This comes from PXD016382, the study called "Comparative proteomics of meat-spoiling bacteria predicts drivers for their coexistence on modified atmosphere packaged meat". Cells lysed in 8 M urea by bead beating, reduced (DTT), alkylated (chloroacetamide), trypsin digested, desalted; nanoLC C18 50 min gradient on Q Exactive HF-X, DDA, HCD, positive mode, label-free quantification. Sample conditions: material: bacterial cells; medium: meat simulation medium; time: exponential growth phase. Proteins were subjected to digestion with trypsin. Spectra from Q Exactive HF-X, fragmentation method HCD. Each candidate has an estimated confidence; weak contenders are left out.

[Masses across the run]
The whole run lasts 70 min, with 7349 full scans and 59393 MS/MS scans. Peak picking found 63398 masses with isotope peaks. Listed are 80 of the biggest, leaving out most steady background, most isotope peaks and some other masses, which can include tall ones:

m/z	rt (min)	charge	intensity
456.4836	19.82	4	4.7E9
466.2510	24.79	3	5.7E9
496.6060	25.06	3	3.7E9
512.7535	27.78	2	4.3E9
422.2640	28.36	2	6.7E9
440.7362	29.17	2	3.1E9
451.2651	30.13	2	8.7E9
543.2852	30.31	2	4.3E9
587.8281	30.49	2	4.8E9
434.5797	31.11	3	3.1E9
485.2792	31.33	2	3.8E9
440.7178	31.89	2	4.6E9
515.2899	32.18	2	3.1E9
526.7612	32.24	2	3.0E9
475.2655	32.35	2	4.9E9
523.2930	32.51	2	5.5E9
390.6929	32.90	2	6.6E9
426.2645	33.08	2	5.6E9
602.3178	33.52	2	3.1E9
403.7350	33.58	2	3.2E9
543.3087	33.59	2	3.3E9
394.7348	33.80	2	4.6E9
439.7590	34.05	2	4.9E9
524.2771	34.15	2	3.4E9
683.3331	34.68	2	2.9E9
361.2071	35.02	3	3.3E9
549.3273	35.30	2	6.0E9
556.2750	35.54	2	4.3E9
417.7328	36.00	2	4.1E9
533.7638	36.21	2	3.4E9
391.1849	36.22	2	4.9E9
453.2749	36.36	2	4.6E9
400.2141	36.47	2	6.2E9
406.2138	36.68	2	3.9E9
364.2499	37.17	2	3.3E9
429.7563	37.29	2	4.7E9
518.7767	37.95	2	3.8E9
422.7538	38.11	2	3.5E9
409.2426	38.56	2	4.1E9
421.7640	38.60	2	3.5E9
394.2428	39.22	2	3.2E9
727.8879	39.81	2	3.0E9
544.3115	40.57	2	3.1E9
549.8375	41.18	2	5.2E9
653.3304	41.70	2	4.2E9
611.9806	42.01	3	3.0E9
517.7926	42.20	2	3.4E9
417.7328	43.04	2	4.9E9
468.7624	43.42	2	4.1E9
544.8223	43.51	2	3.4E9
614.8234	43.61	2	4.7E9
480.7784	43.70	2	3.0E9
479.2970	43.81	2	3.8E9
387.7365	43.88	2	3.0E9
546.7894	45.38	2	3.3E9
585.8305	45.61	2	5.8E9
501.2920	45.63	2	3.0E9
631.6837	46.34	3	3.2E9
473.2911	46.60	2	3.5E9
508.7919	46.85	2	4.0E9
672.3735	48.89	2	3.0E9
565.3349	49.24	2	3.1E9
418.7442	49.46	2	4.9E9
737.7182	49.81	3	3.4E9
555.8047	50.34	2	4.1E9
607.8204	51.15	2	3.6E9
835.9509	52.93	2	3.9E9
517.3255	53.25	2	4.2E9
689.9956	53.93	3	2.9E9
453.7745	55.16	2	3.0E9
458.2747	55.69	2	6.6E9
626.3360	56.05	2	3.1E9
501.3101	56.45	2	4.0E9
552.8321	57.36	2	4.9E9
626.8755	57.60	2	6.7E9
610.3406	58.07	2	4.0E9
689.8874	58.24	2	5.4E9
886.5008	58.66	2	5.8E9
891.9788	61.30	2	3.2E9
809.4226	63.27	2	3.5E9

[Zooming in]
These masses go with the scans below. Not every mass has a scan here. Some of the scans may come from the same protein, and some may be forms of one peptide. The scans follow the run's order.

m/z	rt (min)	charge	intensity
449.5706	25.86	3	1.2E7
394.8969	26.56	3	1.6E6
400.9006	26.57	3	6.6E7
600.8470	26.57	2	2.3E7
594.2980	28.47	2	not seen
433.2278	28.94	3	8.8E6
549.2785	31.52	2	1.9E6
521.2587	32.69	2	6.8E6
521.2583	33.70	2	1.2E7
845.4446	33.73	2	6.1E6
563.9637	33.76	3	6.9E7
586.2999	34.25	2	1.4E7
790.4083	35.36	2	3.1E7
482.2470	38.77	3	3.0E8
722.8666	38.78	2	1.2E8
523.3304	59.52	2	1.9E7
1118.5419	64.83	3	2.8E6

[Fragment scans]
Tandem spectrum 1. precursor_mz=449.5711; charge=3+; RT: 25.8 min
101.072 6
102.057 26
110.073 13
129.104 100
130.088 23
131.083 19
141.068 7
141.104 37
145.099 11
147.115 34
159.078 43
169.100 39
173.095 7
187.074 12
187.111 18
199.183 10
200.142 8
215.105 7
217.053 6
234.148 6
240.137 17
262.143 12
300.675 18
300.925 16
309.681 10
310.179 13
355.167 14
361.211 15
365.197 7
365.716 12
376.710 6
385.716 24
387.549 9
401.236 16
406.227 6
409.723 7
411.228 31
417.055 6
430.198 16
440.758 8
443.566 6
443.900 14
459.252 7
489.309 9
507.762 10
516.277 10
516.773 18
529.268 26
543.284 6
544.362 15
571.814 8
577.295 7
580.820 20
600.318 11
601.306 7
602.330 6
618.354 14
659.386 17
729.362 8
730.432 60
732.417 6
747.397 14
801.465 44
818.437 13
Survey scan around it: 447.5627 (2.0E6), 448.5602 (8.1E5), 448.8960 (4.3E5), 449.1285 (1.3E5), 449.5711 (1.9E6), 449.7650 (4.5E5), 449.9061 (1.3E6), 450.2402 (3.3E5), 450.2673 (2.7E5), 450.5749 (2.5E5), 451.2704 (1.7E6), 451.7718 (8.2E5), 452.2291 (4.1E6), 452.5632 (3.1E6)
Matched peaks: imm. E = 102.057 | y1-18 = 129.104 | y1-17 = 130.088 | y1 = 147.115 | a2 = 159.078 | b2 = 187.074 | y2 = 262.143 | y5-18^2 = 300.675 | y5^2 = 309.681 | y3 = 361.211 | y6-18^2 = 365.197 | y10^3 = 387.549 | y7^2 = 409.723 | y11^3 = 411.228 | b4 = 430.198 | prec-18^3 = 443.566 | y8^2 = 459.252 | y4 = 489.309 | y9-18^2 = 507.762 | y9^2 = 516.773 | b5 = 529.268 | b10^2 = 543.284 | y10-18^2 = 571.814 | y10^2 = 580.820 | y5 = 618.354 | y6 = 747.397 | y7 = 818.437
Candidates, best first: {"DAKDVAEEKVDK": "99%"}
From: YtxH domain-containing protein (C122C_1006, A0A9Q3XVQ0)

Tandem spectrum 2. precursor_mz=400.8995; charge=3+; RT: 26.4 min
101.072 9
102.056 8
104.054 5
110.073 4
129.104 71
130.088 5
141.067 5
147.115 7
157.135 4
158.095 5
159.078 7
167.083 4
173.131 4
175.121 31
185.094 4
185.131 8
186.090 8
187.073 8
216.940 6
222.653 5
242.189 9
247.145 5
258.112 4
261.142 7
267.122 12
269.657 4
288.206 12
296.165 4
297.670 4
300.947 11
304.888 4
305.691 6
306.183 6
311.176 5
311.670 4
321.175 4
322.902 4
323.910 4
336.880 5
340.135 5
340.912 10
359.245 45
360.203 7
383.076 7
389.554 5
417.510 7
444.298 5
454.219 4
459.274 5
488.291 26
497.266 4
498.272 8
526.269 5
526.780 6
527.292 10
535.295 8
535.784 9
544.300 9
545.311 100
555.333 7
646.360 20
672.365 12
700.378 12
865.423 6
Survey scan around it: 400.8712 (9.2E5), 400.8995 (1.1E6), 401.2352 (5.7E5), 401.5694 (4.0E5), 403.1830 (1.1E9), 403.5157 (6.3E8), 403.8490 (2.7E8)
Matched peaks: imm. Q = 101.072 | imm. E = 102.056 | internal TG-18 = 141.067 | internal AL-28 = 157.135 | y1-17 = 158.095 | internal TG = 159.078 | y1 = 175.121 | internal AL = 185.131 | internal AN = 186.090 | internal GE = 187.073 | b2 = 242.189 | internal GEA = 258.112 | b5-17^2 = 269.657 | y2 = 288.206 | y3 = 359.245 | y4 = 488.291 | y10-18^2 = 535.295 | y10^2 = 544.300 | y5 = 545.311 | b5 = 555.333 | y6 = 646.360
Candidates, best first: {"LKANQTGEALR": "99%"}
From: YtxH domain-containing protein (C122C_1006, A0A9Q3XVQ0)

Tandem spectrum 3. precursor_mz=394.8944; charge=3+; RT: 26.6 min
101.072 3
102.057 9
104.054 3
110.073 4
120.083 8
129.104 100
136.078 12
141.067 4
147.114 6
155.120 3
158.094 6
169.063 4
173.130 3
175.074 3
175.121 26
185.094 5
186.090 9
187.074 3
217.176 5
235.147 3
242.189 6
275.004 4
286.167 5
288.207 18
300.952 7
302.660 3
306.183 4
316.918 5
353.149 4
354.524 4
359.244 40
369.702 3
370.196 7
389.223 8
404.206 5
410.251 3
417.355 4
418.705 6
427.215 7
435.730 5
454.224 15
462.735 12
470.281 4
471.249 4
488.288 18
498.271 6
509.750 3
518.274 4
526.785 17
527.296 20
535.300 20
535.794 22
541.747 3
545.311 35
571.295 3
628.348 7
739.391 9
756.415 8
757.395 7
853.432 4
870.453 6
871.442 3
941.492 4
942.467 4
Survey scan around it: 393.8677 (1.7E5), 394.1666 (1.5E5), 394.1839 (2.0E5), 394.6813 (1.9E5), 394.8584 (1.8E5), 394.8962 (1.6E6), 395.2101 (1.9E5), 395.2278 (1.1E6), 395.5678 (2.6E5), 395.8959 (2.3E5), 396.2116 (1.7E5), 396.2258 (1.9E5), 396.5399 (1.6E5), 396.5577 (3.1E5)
Relative to scan 2, this peptide measures about 18.02 Da lighter. The peaks in common include scan 2's b2, y1, y2, y3, y4 and y5. Moved by the same mass, divided by the ion's charge: that scan's y6 to 628.348, y10^2 to 535.300.
Matched peaks: imm. Q = 101.072 | imm. E = 102.057 | internal T[-18.0106]G = 141.067 | y1-17 = 158.094 | internal GE-18 = 169.063 | y1 = 175.121 | internal AN = 186.090 | internal GE = 187.074 | b2 = 242.189 | y2 = 288.207 | y3 = 359.244 | y7-18^2 = 369.702 | y7-17^2 = 370.196 | prec-17^3 = 389.223 | b8-17^2 = 404.206 | y8-17^2 = 427.215 | y8^2 = 435.730 | y9-17^2 = 462.735 | y4-18 = 470.281 | y9^2 = 471.249 | y4 = 488.288 | y10-17^2 = 526.785 | y5-18 = 527.296 | y10^2 = 535.300 | y5 = 545.311 | y6 = 628.348 | y7 = 756.415 | y8-17 = 853.432 | y8 = 870.453 | y9 = 941.492
Candidates, best first: {"LKANQT[-18.0106]GEALR": "90%"}
From: YtxH domain-containing protein (C122C_1006, A0A9Q3XVQ0)

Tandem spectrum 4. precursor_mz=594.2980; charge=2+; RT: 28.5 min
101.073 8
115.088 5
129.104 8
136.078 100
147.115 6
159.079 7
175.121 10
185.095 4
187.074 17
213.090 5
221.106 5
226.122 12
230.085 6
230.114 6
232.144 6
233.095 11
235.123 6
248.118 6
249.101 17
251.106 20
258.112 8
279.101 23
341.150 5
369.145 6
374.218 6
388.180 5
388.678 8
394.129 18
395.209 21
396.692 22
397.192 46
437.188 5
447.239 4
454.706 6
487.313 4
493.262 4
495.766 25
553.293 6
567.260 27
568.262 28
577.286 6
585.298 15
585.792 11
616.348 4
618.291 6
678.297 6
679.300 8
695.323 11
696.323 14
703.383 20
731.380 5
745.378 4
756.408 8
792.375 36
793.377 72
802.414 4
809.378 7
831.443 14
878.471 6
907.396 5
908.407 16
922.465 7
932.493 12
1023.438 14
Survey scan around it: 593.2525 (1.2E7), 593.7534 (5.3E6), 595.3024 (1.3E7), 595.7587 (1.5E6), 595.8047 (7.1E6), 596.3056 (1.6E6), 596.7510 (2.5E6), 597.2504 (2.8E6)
Matched peaks: a1 = 101.073 | y1 = 147.115 | b2-18 = 248.118 | b2-17 = 249.101 | y7-64 = 745.378 | y7 = 809.378 | y8 = 922.465 | b9-18 = 1023.438
Candidates, best first: {"QHLGTM[+15.9949]DLEK": "90%"}
From: PTS glucose transporter subunit IIA (C122C_1135, A0A9Q3SYD2)

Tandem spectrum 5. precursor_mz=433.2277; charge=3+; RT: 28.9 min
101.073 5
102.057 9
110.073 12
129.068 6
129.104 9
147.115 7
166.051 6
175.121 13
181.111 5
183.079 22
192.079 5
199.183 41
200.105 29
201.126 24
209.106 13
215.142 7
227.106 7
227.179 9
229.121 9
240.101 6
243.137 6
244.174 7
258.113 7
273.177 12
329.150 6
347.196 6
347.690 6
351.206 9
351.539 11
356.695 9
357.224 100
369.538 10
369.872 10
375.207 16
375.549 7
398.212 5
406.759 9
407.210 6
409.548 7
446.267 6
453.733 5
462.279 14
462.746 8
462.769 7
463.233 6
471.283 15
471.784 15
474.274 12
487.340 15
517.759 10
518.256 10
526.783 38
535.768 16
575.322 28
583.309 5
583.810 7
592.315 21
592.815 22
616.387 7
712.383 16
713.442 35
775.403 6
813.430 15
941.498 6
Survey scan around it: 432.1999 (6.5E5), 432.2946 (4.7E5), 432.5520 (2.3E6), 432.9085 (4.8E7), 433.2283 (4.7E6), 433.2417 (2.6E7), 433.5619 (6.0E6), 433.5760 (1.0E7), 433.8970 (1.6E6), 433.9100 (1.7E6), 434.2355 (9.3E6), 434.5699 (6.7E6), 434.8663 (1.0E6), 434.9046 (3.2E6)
Matched peaks: imm. H = 110.073 | y1 = 147.115 | a2 = 181.111 | b2 = 209.106 | y4^2 = 273.177 | y6 = 775.403
Candidates, best first: {"AHNSLDDLREK": "90%"}
From: YtxH domain-containing protein (C122C_1006, A0A9Q3XVQ0)

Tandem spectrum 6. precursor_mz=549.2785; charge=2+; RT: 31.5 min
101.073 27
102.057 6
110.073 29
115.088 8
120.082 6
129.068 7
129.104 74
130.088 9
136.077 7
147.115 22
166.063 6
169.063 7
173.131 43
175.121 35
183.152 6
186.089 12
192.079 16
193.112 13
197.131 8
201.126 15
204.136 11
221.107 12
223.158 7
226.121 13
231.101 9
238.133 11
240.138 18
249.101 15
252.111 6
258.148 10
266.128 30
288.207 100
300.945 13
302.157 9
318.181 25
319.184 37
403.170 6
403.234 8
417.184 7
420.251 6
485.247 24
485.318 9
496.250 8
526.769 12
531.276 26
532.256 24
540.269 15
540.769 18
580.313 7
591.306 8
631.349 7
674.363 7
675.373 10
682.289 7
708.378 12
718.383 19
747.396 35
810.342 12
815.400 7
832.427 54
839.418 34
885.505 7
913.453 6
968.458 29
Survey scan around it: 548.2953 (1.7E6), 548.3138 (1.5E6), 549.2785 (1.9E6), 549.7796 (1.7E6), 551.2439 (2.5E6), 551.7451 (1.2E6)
Matched peaks: a1 = 101.073 | imm. H = 110.073 | b1 = 129.068 | y1 = 175.121 | a2 = 238.133 | b2 = 266.128 | y2 = 288.207 | y3 = 403.234 | y8^2 = 485.247 | prec-18^2 = 540.269 | prec-17^2 = 540.769 | y5 = 631.349 | y6 = 718.383 | b7 = 810.342 | y7-17 = 815.400 | y7 = 832.427
Candidates, best first: {"[+57.0215]-AHNSLDDLR": "70%", "AH[+57.0215]NSLDDLR": "10%", "anything else": "20%"}
From: YtxH domain-containing protein (C122C_1006, A0A9Q3XVQ0), if the peptide is right

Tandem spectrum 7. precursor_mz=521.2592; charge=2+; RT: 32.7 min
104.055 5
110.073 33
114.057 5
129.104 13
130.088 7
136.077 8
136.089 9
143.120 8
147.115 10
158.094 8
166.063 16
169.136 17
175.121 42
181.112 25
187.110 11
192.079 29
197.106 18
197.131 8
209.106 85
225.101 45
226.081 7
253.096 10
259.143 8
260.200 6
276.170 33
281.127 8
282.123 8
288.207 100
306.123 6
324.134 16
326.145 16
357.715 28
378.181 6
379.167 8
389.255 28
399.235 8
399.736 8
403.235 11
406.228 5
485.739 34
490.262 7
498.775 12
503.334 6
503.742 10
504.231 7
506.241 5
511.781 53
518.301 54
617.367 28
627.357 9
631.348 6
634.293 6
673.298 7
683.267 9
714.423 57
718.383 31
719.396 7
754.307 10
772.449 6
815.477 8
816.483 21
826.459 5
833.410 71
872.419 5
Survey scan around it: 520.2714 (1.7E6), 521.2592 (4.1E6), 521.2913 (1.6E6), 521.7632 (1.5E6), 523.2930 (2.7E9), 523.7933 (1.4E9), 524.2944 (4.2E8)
Matched peaks: imm. H = 110.073 | y1-17 = 158.094 | y1 = 175.121 | a2 = 181.112 | b2 = 209.106 | y2 = 288.207 | b3-18 = 306.123 | b3 = 324.134 | y3 = 403.235 | y8^2 = 485.739 | b5-18 = 506.241 | y5 = 631.348 | y6 = 718.383 | b7 = 754.307 | y7 = 833.410
Candidates, best first: {"AHN[+0.9840]SLDDLR": "99%"}
From: YtxH domain-containing protein (C122C_1006, A0A9Q3XVQ0)

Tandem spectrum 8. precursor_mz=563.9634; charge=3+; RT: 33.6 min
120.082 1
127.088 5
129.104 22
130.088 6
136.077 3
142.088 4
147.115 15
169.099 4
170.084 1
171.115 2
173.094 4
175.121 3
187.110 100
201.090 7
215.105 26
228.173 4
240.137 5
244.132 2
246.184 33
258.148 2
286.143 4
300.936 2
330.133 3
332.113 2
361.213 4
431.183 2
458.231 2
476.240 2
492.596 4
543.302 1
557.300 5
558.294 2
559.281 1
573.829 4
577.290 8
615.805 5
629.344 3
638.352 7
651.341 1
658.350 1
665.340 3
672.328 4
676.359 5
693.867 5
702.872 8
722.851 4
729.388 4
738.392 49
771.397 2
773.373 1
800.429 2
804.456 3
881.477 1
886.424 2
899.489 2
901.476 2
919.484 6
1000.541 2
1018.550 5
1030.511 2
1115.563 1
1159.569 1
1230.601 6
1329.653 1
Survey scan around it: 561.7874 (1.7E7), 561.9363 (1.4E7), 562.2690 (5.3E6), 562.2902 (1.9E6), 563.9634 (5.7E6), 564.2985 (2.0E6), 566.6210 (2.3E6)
Matched peaks: y1-18 = 129.104 | y1-17 = 130.088 | y1 = 147.115 | internal VA = 171.115 | internal AE-28 = 173.094 | a2 = 187.110 | internal AE = 201.090 | b2 = 215.105 | y2-18 = 228.173 | internal DK = 244.132 | y2 = 246.184 | a3 = 258.148 | b3 = 286.143 | internal AEE = 330.133 | internal TDD = 332.113 | y3 = 361.213 | internal VTDD = 431.183 | y4-18 = 458.231 | y4 = 476.240 | y13^3 = 492.596 | b10^2 = 557.300 | y5-18 = 559.281 | y10^2 = 573.829 | y5 = 577.290 | y11-18^2 = 629.344 | y11^2 = 638.352 | y6-18 = 658.350 | b12^2 = 665.340 | b6 = 672.328 | y6 = 676.359 | y12-18^2 = 693.867 | y12^2 = 702.872 | b13^2 = 722.851 | y13-18^2 = 729.388 | y13^2 = 738.392 | b7 = 771.397 | y7 = 804.456 | b8 = 886.424 | y8-18 = 901.476 | y8 = 919.484 | y9-18 = 1000.541 | y9 = 1018.550
Candidates, best first: {"DVAEEKVDKVTDDVK": "99%"}
From: YtxH domain-containing protein (C122C_1006, A0A9Q3XVQ0)

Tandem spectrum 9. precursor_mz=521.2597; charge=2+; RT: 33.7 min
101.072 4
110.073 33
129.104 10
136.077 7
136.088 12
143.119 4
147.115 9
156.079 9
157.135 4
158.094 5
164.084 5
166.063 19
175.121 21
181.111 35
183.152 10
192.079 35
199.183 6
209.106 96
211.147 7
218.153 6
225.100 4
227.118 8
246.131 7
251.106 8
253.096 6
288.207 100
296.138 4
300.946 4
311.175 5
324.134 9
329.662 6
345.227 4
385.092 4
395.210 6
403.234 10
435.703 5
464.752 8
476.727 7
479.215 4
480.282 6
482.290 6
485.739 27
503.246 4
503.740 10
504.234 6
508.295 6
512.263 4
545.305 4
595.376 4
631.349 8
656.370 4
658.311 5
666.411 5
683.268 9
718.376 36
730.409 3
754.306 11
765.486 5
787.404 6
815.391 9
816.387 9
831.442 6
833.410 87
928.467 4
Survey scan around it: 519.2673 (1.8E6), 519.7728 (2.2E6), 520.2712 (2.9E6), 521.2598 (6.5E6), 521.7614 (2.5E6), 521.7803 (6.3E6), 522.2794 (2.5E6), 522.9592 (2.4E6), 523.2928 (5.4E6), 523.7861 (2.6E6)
The same precursor as scan 7. Recurring here: scan 7's b7, y1, y2, y3, y5, y6, y7 and y8^2.
Matched peaks: imm. H = 110.073 | y1-17 = 158.094 | y1 = 175.121 | a2 = 181.111 | b2 = 209.106 | internal HN[+0.9840]-28 = 225.100 | internal HN[+0.9840] = 253.096 | y2 = 288.207 | a3 = 296.138 | b3 = 324.134 | y3 = 403.234 | y8^2 = 485.739 | y5 = 631.349 | y6 = 718.376 | b7 = 754.306 | y7-17 = 816.387 | y7 = 833.410
Candidates, best first: {"AHN[+0.9840]SLDDLR": "99%"}
From: YtxH domain-containing protein (C122C_1006, A0A9Q3XVQ0)

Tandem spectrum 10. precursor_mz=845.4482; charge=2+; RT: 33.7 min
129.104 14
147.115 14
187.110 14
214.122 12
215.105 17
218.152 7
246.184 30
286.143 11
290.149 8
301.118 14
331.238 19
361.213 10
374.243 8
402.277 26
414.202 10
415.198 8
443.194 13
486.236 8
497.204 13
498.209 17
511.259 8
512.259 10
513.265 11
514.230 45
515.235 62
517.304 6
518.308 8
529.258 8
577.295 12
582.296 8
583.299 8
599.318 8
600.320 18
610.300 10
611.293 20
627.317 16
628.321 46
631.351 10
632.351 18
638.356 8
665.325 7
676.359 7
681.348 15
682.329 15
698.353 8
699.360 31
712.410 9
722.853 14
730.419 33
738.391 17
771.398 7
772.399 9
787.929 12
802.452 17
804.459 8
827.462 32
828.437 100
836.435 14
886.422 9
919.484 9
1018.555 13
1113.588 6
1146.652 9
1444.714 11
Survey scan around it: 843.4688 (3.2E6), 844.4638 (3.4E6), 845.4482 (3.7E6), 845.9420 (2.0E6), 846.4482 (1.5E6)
Same neutral mass as scan 8, at another charge and at about the same time. Shared peaks include that scan's y3, y5, y6, y7, y8, y9, y11^2 and y13^2.
Matched peaks: y1-18 = 129.104 | y1 = 147.115 | a2 = 187.110 | b2 = 215.105 | y2 = 246.184 | b3 = 286.143 | y3 = 361.213 | y5 = 577.295 | y11^2 = 638.356 | y6 = 676.359 | b13^2 = 722.853 | y13^2 = 738.391 | b7 = 771.398 | y14^2 = 787.929 | y7 = 804.459 | prec-18^2 = 836.435 | b8 = 886.422 | y8 = 919.484 | y9 = 1018.555 | b10 = 1113.588 | y10 = 1146.652
Candidates, best first: {"DVAEEKVDKVTDDVK": "90%"}
From: YtxH domain-containing protein (C122C_1006, A0A9Q3XVQ0)

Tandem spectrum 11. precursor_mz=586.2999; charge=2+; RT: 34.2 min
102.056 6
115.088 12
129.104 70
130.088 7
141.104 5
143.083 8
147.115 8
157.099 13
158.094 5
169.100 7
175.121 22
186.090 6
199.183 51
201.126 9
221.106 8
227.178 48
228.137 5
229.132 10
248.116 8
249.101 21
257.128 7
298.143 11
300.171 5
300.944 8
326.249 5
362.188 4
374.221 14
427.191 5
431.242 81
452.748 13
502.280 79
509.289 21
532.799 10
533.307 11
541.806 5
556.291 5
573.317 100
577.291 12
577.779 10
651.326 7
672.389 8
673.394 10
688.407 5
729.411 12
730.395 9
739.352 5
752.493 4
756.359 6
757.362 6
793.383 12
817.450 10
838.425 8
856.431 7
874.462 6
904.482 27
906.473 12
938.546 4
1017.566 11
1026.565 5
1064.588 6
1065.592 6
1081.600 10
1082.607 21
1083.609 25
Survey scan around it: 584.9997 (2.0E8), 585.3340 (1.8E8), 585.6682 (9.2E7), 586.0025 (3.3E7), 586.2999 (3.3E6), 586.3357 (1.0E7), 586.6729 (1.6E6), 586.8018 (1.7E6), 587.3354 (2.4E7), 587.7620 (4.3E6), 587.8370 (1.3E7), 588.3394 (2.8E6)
Against scan 4, this peptide measures about 16.00 Da lighter. Shared peaks include scan 4's y1. Shifted by that mass: scan 4's y7 to 793.383, y8 to 906.473.
Matched peaks: imm. E = 102.056 | y1-17 = 130.088 | y1 = 147.115 | b2-18 = 248.116 | b2-17 = 249.101 | b3-17 = 362.188 | prec-18^2 = 577.291 | prec-17^2 = 577.779 | y7 = 793.383 | y8 = 906.473
Candidates, best first: {"QHLGTMDLEK": "90%"}
From: PTS glucose transporter subunit IIA (C122C_1135, A0A9Q3SYD2)

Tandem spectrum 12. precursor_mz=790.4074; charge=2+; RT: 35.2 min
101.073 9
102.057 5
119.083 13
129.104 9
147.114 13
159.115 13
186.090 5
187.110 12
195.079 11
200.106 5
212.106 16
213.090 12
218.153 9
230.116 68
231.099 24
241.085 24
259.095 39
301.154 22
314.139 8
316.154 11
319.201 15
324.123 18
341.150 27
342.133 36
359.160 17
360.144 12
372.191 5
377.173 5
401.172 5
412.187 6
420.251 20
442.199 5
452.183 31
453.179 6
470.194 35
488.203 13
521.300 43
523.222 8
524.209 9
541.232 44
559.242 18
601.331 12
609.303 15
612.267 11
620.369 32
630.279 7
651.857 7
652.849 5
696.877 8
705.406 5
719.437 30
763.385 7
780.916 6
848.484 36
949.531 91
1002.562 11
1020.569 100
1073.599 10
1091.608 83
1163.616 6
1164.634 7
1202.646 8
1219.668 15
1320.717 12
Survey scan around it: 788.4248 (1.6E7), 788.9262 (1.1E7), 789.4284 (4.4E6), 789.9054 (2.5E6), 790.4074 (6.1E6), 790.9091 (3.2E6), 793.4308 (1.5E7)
Matched peaks: imm. Q = 101.073 | a1 = 102.057 | y1-18 = 129.104 | y1 = 147.114 | internal QA = 200.106 | internal TQ-18 = 212.106 | y2 = 218.153 | internal TQ = 230.116 | a2 = 231.099 | b2-18 = 241.085 | b2 = 259.095 | internal TQA = 301.154 | y3 = 319.201 | internal ETQ-18 = 341.150 | b3-18 = 342.133 | internal ETQ = 359.160 | b3 = 360.144 | internal TQAA = 372.191 | y4 = 420.251 | b4-18 = 470.194 | b4 = 488.203 | y5 = 521.300 | b5-18 = 541.232 | b5 = 559.242 | y12-18^2 = 601.331 | b6-18 = 612.267 | y6 = 620.369 | b6 = 630.279 | y13-18^2 = 651.857 | y7 = 719.437 | y8 = 848.484 | y9 = 949.531 | y10-18 = 1002.562 | y10 = 1020.569 | y11-18 = 1073.599 | y11 = 1091.608 | y12-17 = 1202.646 | y12 = 1219.668 | y13 = 1320.717
Candidates, best first: {"EETQAATEVVTTTAK isolated at M+1": "99%"}
From: YtxH domain-containing protein (C122C_1006, A0A9Q3XVQ0)

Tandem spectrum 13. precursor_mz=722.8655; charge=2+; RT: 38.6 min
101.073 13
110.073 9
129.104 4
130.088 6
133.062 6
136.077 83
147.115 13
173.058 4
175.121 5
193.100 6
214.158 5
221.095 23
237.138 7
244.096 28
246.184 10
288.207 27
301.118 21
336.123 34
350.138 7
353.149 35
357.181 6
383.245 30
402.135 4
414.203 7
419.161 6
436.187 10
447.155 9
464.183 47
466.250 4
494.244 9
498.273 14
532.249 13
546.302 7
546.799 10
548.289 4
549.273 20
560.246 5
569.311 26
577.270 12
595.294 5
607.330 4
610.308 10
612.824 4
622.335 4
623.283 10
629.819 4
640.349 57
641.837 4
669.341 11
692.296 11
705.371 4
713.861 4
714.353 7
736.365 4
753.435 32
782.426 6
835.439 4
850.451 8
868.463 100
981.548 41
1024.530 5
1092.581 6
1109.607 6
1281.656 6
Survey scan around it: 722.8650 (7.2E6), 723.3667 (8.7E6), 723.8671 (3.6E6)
Matched peaks: imm. Q = 101.073 | imm. H = 110.073 | y1-18 = 129.104 | y1-17 = 130.088 | imm. Y = 136.077 | y1 = 147.115 | internal GD = 173.058 | a2 = 193.100 | b2 = 221.095 | internal HV = 237.138 | internal DQ = 244.096 | y2 = 246.184 | internal GDQ = 301.118 | b3 = 336.123 | internal DQI = 357.181 | y3 = 383.245 | internal GDQI = 414.203 | a4 = 436.187 | b4-17 = 447.155 | b4 = 464.183 | y4 = 498.273 | y10-18^2 = 546.302 | y10-17^2 = 546.799 | a5 = 549.273 | b5-17 = 560.246 | y5 = 569.311 | b5 = 577.270 | y11^2 = 612.824 | y6-18 = 622.335 | y6 = 640.349 | b6 = 692.296 | prec-18^2 = 713.861 | prec-17^2 = 714.353 | y7 = 753.435 | y8-18 = 850.451 | y8 = 868.463 | y9 = 981.548 | y10-17 = 1092.581 | y10 = 1109.607 | y12 = 1281.656
Candidates, best first: {"YGDQIDIAADHVK": "99%"}
From: YtxH domain-containing protein (C122C_1006, A0A9Q3XVQ0)
Likely co-fragmented peptide: ADYANQLHEDLR (2+, m/z 722.85): y1 = 175.121 | y2 = 288.207 | b3 = 350.138 | y5 = 669.341 | y6 = 782.426 | y8 = 1024.530

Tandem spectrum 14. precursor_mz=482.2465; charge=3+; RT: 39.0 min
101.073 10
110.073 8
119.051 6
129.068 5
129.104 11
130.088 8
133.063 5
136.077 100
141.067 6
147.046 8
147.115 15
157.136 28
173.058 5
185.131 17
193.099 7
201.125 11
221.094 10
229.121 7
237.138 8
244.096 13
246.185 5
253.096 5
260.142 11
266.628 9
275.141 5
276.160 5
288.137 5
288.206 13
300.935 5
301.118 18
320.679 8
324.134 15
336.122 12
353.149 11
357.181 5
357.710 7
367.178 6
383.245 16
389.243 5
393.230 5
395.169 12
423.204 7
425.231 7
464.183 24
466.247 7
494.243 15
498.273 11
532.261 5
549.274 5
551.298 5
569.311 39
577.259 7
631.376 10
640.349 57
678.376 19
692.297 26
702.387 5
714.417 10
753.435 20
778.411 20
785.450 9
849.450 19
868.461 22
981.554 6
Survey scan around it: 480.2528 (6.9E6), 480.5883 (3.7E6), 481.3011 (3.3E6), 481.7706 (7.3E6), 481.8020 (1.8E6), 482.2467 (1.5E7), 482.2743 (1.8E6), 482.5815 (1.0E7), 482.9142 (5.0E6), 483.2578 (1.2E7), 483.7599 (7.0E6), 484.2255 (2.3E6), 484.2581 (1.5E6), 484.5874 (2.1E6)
The same neutral mass as scan 13, in a different charge state and at about the same time. Recurring here: that scan's y2, y3, y4, y5, y6, y7, y8 and y9.
Matched peaks: imm. Q = 101.073 | imm. H = 110.073 | y1-18 = 129.104 | y1-17 = 130.088 | imm. Y = 136.077 | y1 = 147.115 | internal IA-28 = 157.136 | internal GD = 173.058 | internal IA = 185.131 | a2 = 193.099 | internal ID-28 = 201.125 | b2 = 221.094 | internal ID = 229.121 | internal HV = 237.138 | internal DQ = 244.096 | y2 = 246.185 | internal DH = 253.096 | internal GDQ = 301.118 | y6^2 = 320.679 | internal ADH = 324.134 | b3 = 336.122 | internal DQI = 357.181 | y3 = 383.245 | internal AADH = 395.169 | internal ADHV = 423.204 | b4 = 464.183 | y4 = 498.273 | y5-18 = 551.298 | y5 = 569.311 | y6 = 640.349 | b6 = 692.297 | y7 = 753.435 | y8 = 868.461 | y9 = 981.554
Candidates, best first: {"YGDQIDIAADHVK": "99%"}
From: YtxH domain-containing protein (C122C_1006, A0A9Q3XVQ0)

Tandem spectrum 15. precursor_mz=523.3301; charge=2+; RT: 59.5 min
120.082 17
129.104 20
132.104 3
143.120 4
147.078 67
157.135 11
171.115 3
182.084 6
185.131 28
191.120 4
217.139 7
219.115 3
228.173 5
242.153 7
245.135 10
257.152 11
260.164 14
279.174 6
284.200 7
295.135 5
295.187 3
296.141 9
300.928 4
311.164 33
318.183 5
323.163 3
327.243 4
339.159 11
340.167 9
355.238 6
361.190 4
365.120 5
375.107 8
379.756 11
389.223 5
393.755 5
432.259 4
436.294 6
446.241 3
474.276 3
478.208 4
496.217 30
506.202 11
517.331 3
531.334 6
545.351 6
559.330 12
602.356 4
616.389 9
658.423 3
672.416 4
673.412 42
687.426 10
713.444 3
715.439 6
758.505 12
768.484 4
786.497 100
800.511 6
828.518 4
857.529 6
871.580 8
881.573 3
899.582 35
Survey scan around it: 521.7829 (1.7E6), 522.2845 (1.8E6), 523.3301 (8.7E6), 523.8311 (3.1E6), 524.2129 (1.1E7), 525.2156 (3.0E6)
Matched peaks: imm. F = 120.082 | internal GI-28 = 143.120 | y2 = 147.078 | internal LA-28 = 157.135 | internal GI = 171.115 | internal LA = 185.131 | b2 = 228.173 | y3-18 = 242.153 | y3 = 260.164 | internal GIL = 284.200 | internal GFL = 318.183 | y4-18 = 355.238 | internal GFLA = 389.223 | b8^2 = 393.755 | b5 = 545.351 | b6 = 616.389 | b7 = 673.412 | a8 = 758.505 | b8-18 = 768.484 | b8 = 786.497 | b9-18 = 881.573 | b9 = 899.582
Candidates, best first: {"VKGFLAGILAG": "99%"}
From: YtxH domain-containing protein (C122C_1006, A0A9Q3XVQ0)

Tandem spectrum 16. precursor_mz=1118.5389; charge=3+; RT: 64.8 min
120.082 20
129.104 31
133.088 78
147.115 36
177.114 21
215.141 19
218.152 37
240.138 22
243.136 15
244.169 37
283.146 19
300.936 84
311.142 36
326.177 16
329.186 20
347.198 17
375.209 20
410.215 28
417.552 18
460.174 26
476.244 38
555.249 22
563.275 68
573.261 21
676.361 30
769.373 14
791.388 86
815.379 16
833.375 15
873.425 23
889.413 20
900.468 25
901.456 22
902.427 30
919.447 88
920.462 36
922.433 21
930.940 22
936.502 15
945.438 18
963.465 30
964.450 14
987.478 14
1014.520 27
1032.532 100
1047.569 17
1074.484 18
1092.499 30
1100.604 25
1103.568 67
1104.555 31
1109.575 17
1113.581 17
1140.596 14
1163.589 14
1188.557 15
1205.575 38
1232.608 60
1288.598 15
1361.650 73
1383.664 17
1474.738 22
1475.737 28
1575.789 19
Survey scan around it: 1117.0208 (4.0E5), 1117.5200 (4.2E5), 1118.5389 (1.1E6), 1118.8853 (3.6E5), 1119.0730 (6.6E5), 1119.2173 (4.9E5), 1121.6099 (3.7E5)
Matched peaks: imm. F = 120.082 | y1-18 = 129.104 | y1 = 147.115 | internal LT = 215.141 | y2 = 218.152 | b2-18 = 240.138 | internal IE = 243.136 | y3-18 = 329.186 | y3 = 347.198 | y4 = 476.244 | y5 = 563.275 | y6 = 676.361 | y7 = 791.388 | b14^2 = 833.375 | y8-17 = 902.427 | y8 = 919.447 | b8-18 = 945.438 | b8 = 963.465 | y9-18 = 1014.520 | y9 = 1032.532 | b9-18 = 1074.484 | b9 = 1092.499 | y10 = 1103.568 | b10-17 = 1188.557 | b10 = 1205.575 | y11 = 1232.608 | y12 = 1361.650 | y13 = 1474.738 | y13+i = 1475.737 | y14 = 1575.789
Candidates, best first: {"EKFSNEDIELTQ[+0.9840]DDLTLEEALQDLSEEAK": "65%", "EKFSNEDIELTQDDLTLEEALQDLSEEAK isolated at M+1": "25%"}
From: YtxH domain-containing protein (C122C_1006, A0A9Q3XVQ0)

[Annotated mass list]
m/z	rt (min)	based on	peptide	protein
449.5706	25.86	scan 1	DAKDVAEEKVDK	YtxH domain-containing protein (A0A9Q3XVQ0)
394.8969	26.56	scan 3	LKANQT[-18.0106]GEALR	YtxH domain-containing protein (A0A9Q3XVQ0)
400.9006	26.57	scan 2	LKANQTGEALR	YtxH domain-containing protein (A0A9Q3XVQ0)
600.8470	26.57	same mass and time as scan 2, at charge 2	LKANQTGEALR	YtxH domain-containing protein (A0A9Q3XVQ0)
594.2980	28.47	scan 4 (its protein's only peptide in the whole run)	QHLGTM[+15.9949]DLEK	PTS glucose transporter subunit IIA (A0A9Q3SYD2) (rests on one peptide)
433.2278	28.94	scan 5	AHNSLDDLREK	YtxH domain-containing protein (A0A9Q3XVQ0)
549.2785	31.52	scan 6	[+57.0215]-AHNSLDDLR (uncertain)	YtxH domain-containing protein (A0A9Q3XVQ0), if the peptide is right
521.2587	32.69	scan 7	AHN[+0.9840]SLDDLR	YtxH domain-containing protein (A0A9Q3XVQ0)
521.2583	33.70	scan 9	AHN[+0.9840]SLDDLR	YtxH domain-containing protein (A0A9Q3XVQ0)
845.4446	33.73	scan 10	DVAEEKVDKVTDDVK	YtxH domain-containing protein (A0A9Q3XVQ0)
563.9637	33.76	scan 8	DVAEEKVDKVTDDVK	YtxH domain-containing protein (A0A9Q3XVQ0)
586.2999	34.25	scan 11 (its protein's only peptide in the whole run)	QHLGTMDLEK	PTS glucose transporter subunit IIA (A0A9Q3SYD2) (rests on one peptide)
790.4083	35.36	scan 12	EETQAATEVVTTTAK isolated at M+1	YtxH domain-containing protein (A0A9Q3XVQ0)
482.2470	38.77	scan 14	YGDQIDIAADHVK	YtxH domain-containing protein (A0A9Q3XVQ0)
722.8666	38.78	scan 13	YGDQIDIAADHVK	YtxH domain-containing protein (A0A9Q3XVQ0)
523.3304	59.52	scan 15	VKGFLAGILAG	YtxH domain-containing protein (A0A9Q3XVQ0)
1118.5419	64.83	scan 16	EKFSNEDIELTQ[+0.9840]DDLTLEEALQDLSEEAK (uncertain)	YtxH domain-containing protein (A0A9Q3XVQ0)

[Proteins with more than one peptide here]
- Scans 1, 2, 3, 5, 7, 8, 9, 10, 12, 13, 14, 15 and 16: 9 peptides of YtxH domain-containing protein (C122C_1006, A0A9Q3XVQ0). These scans cover residues 4-14, 34-44, 80-92 and 116-186 of its 196 residues. Scan 6 may belong here too.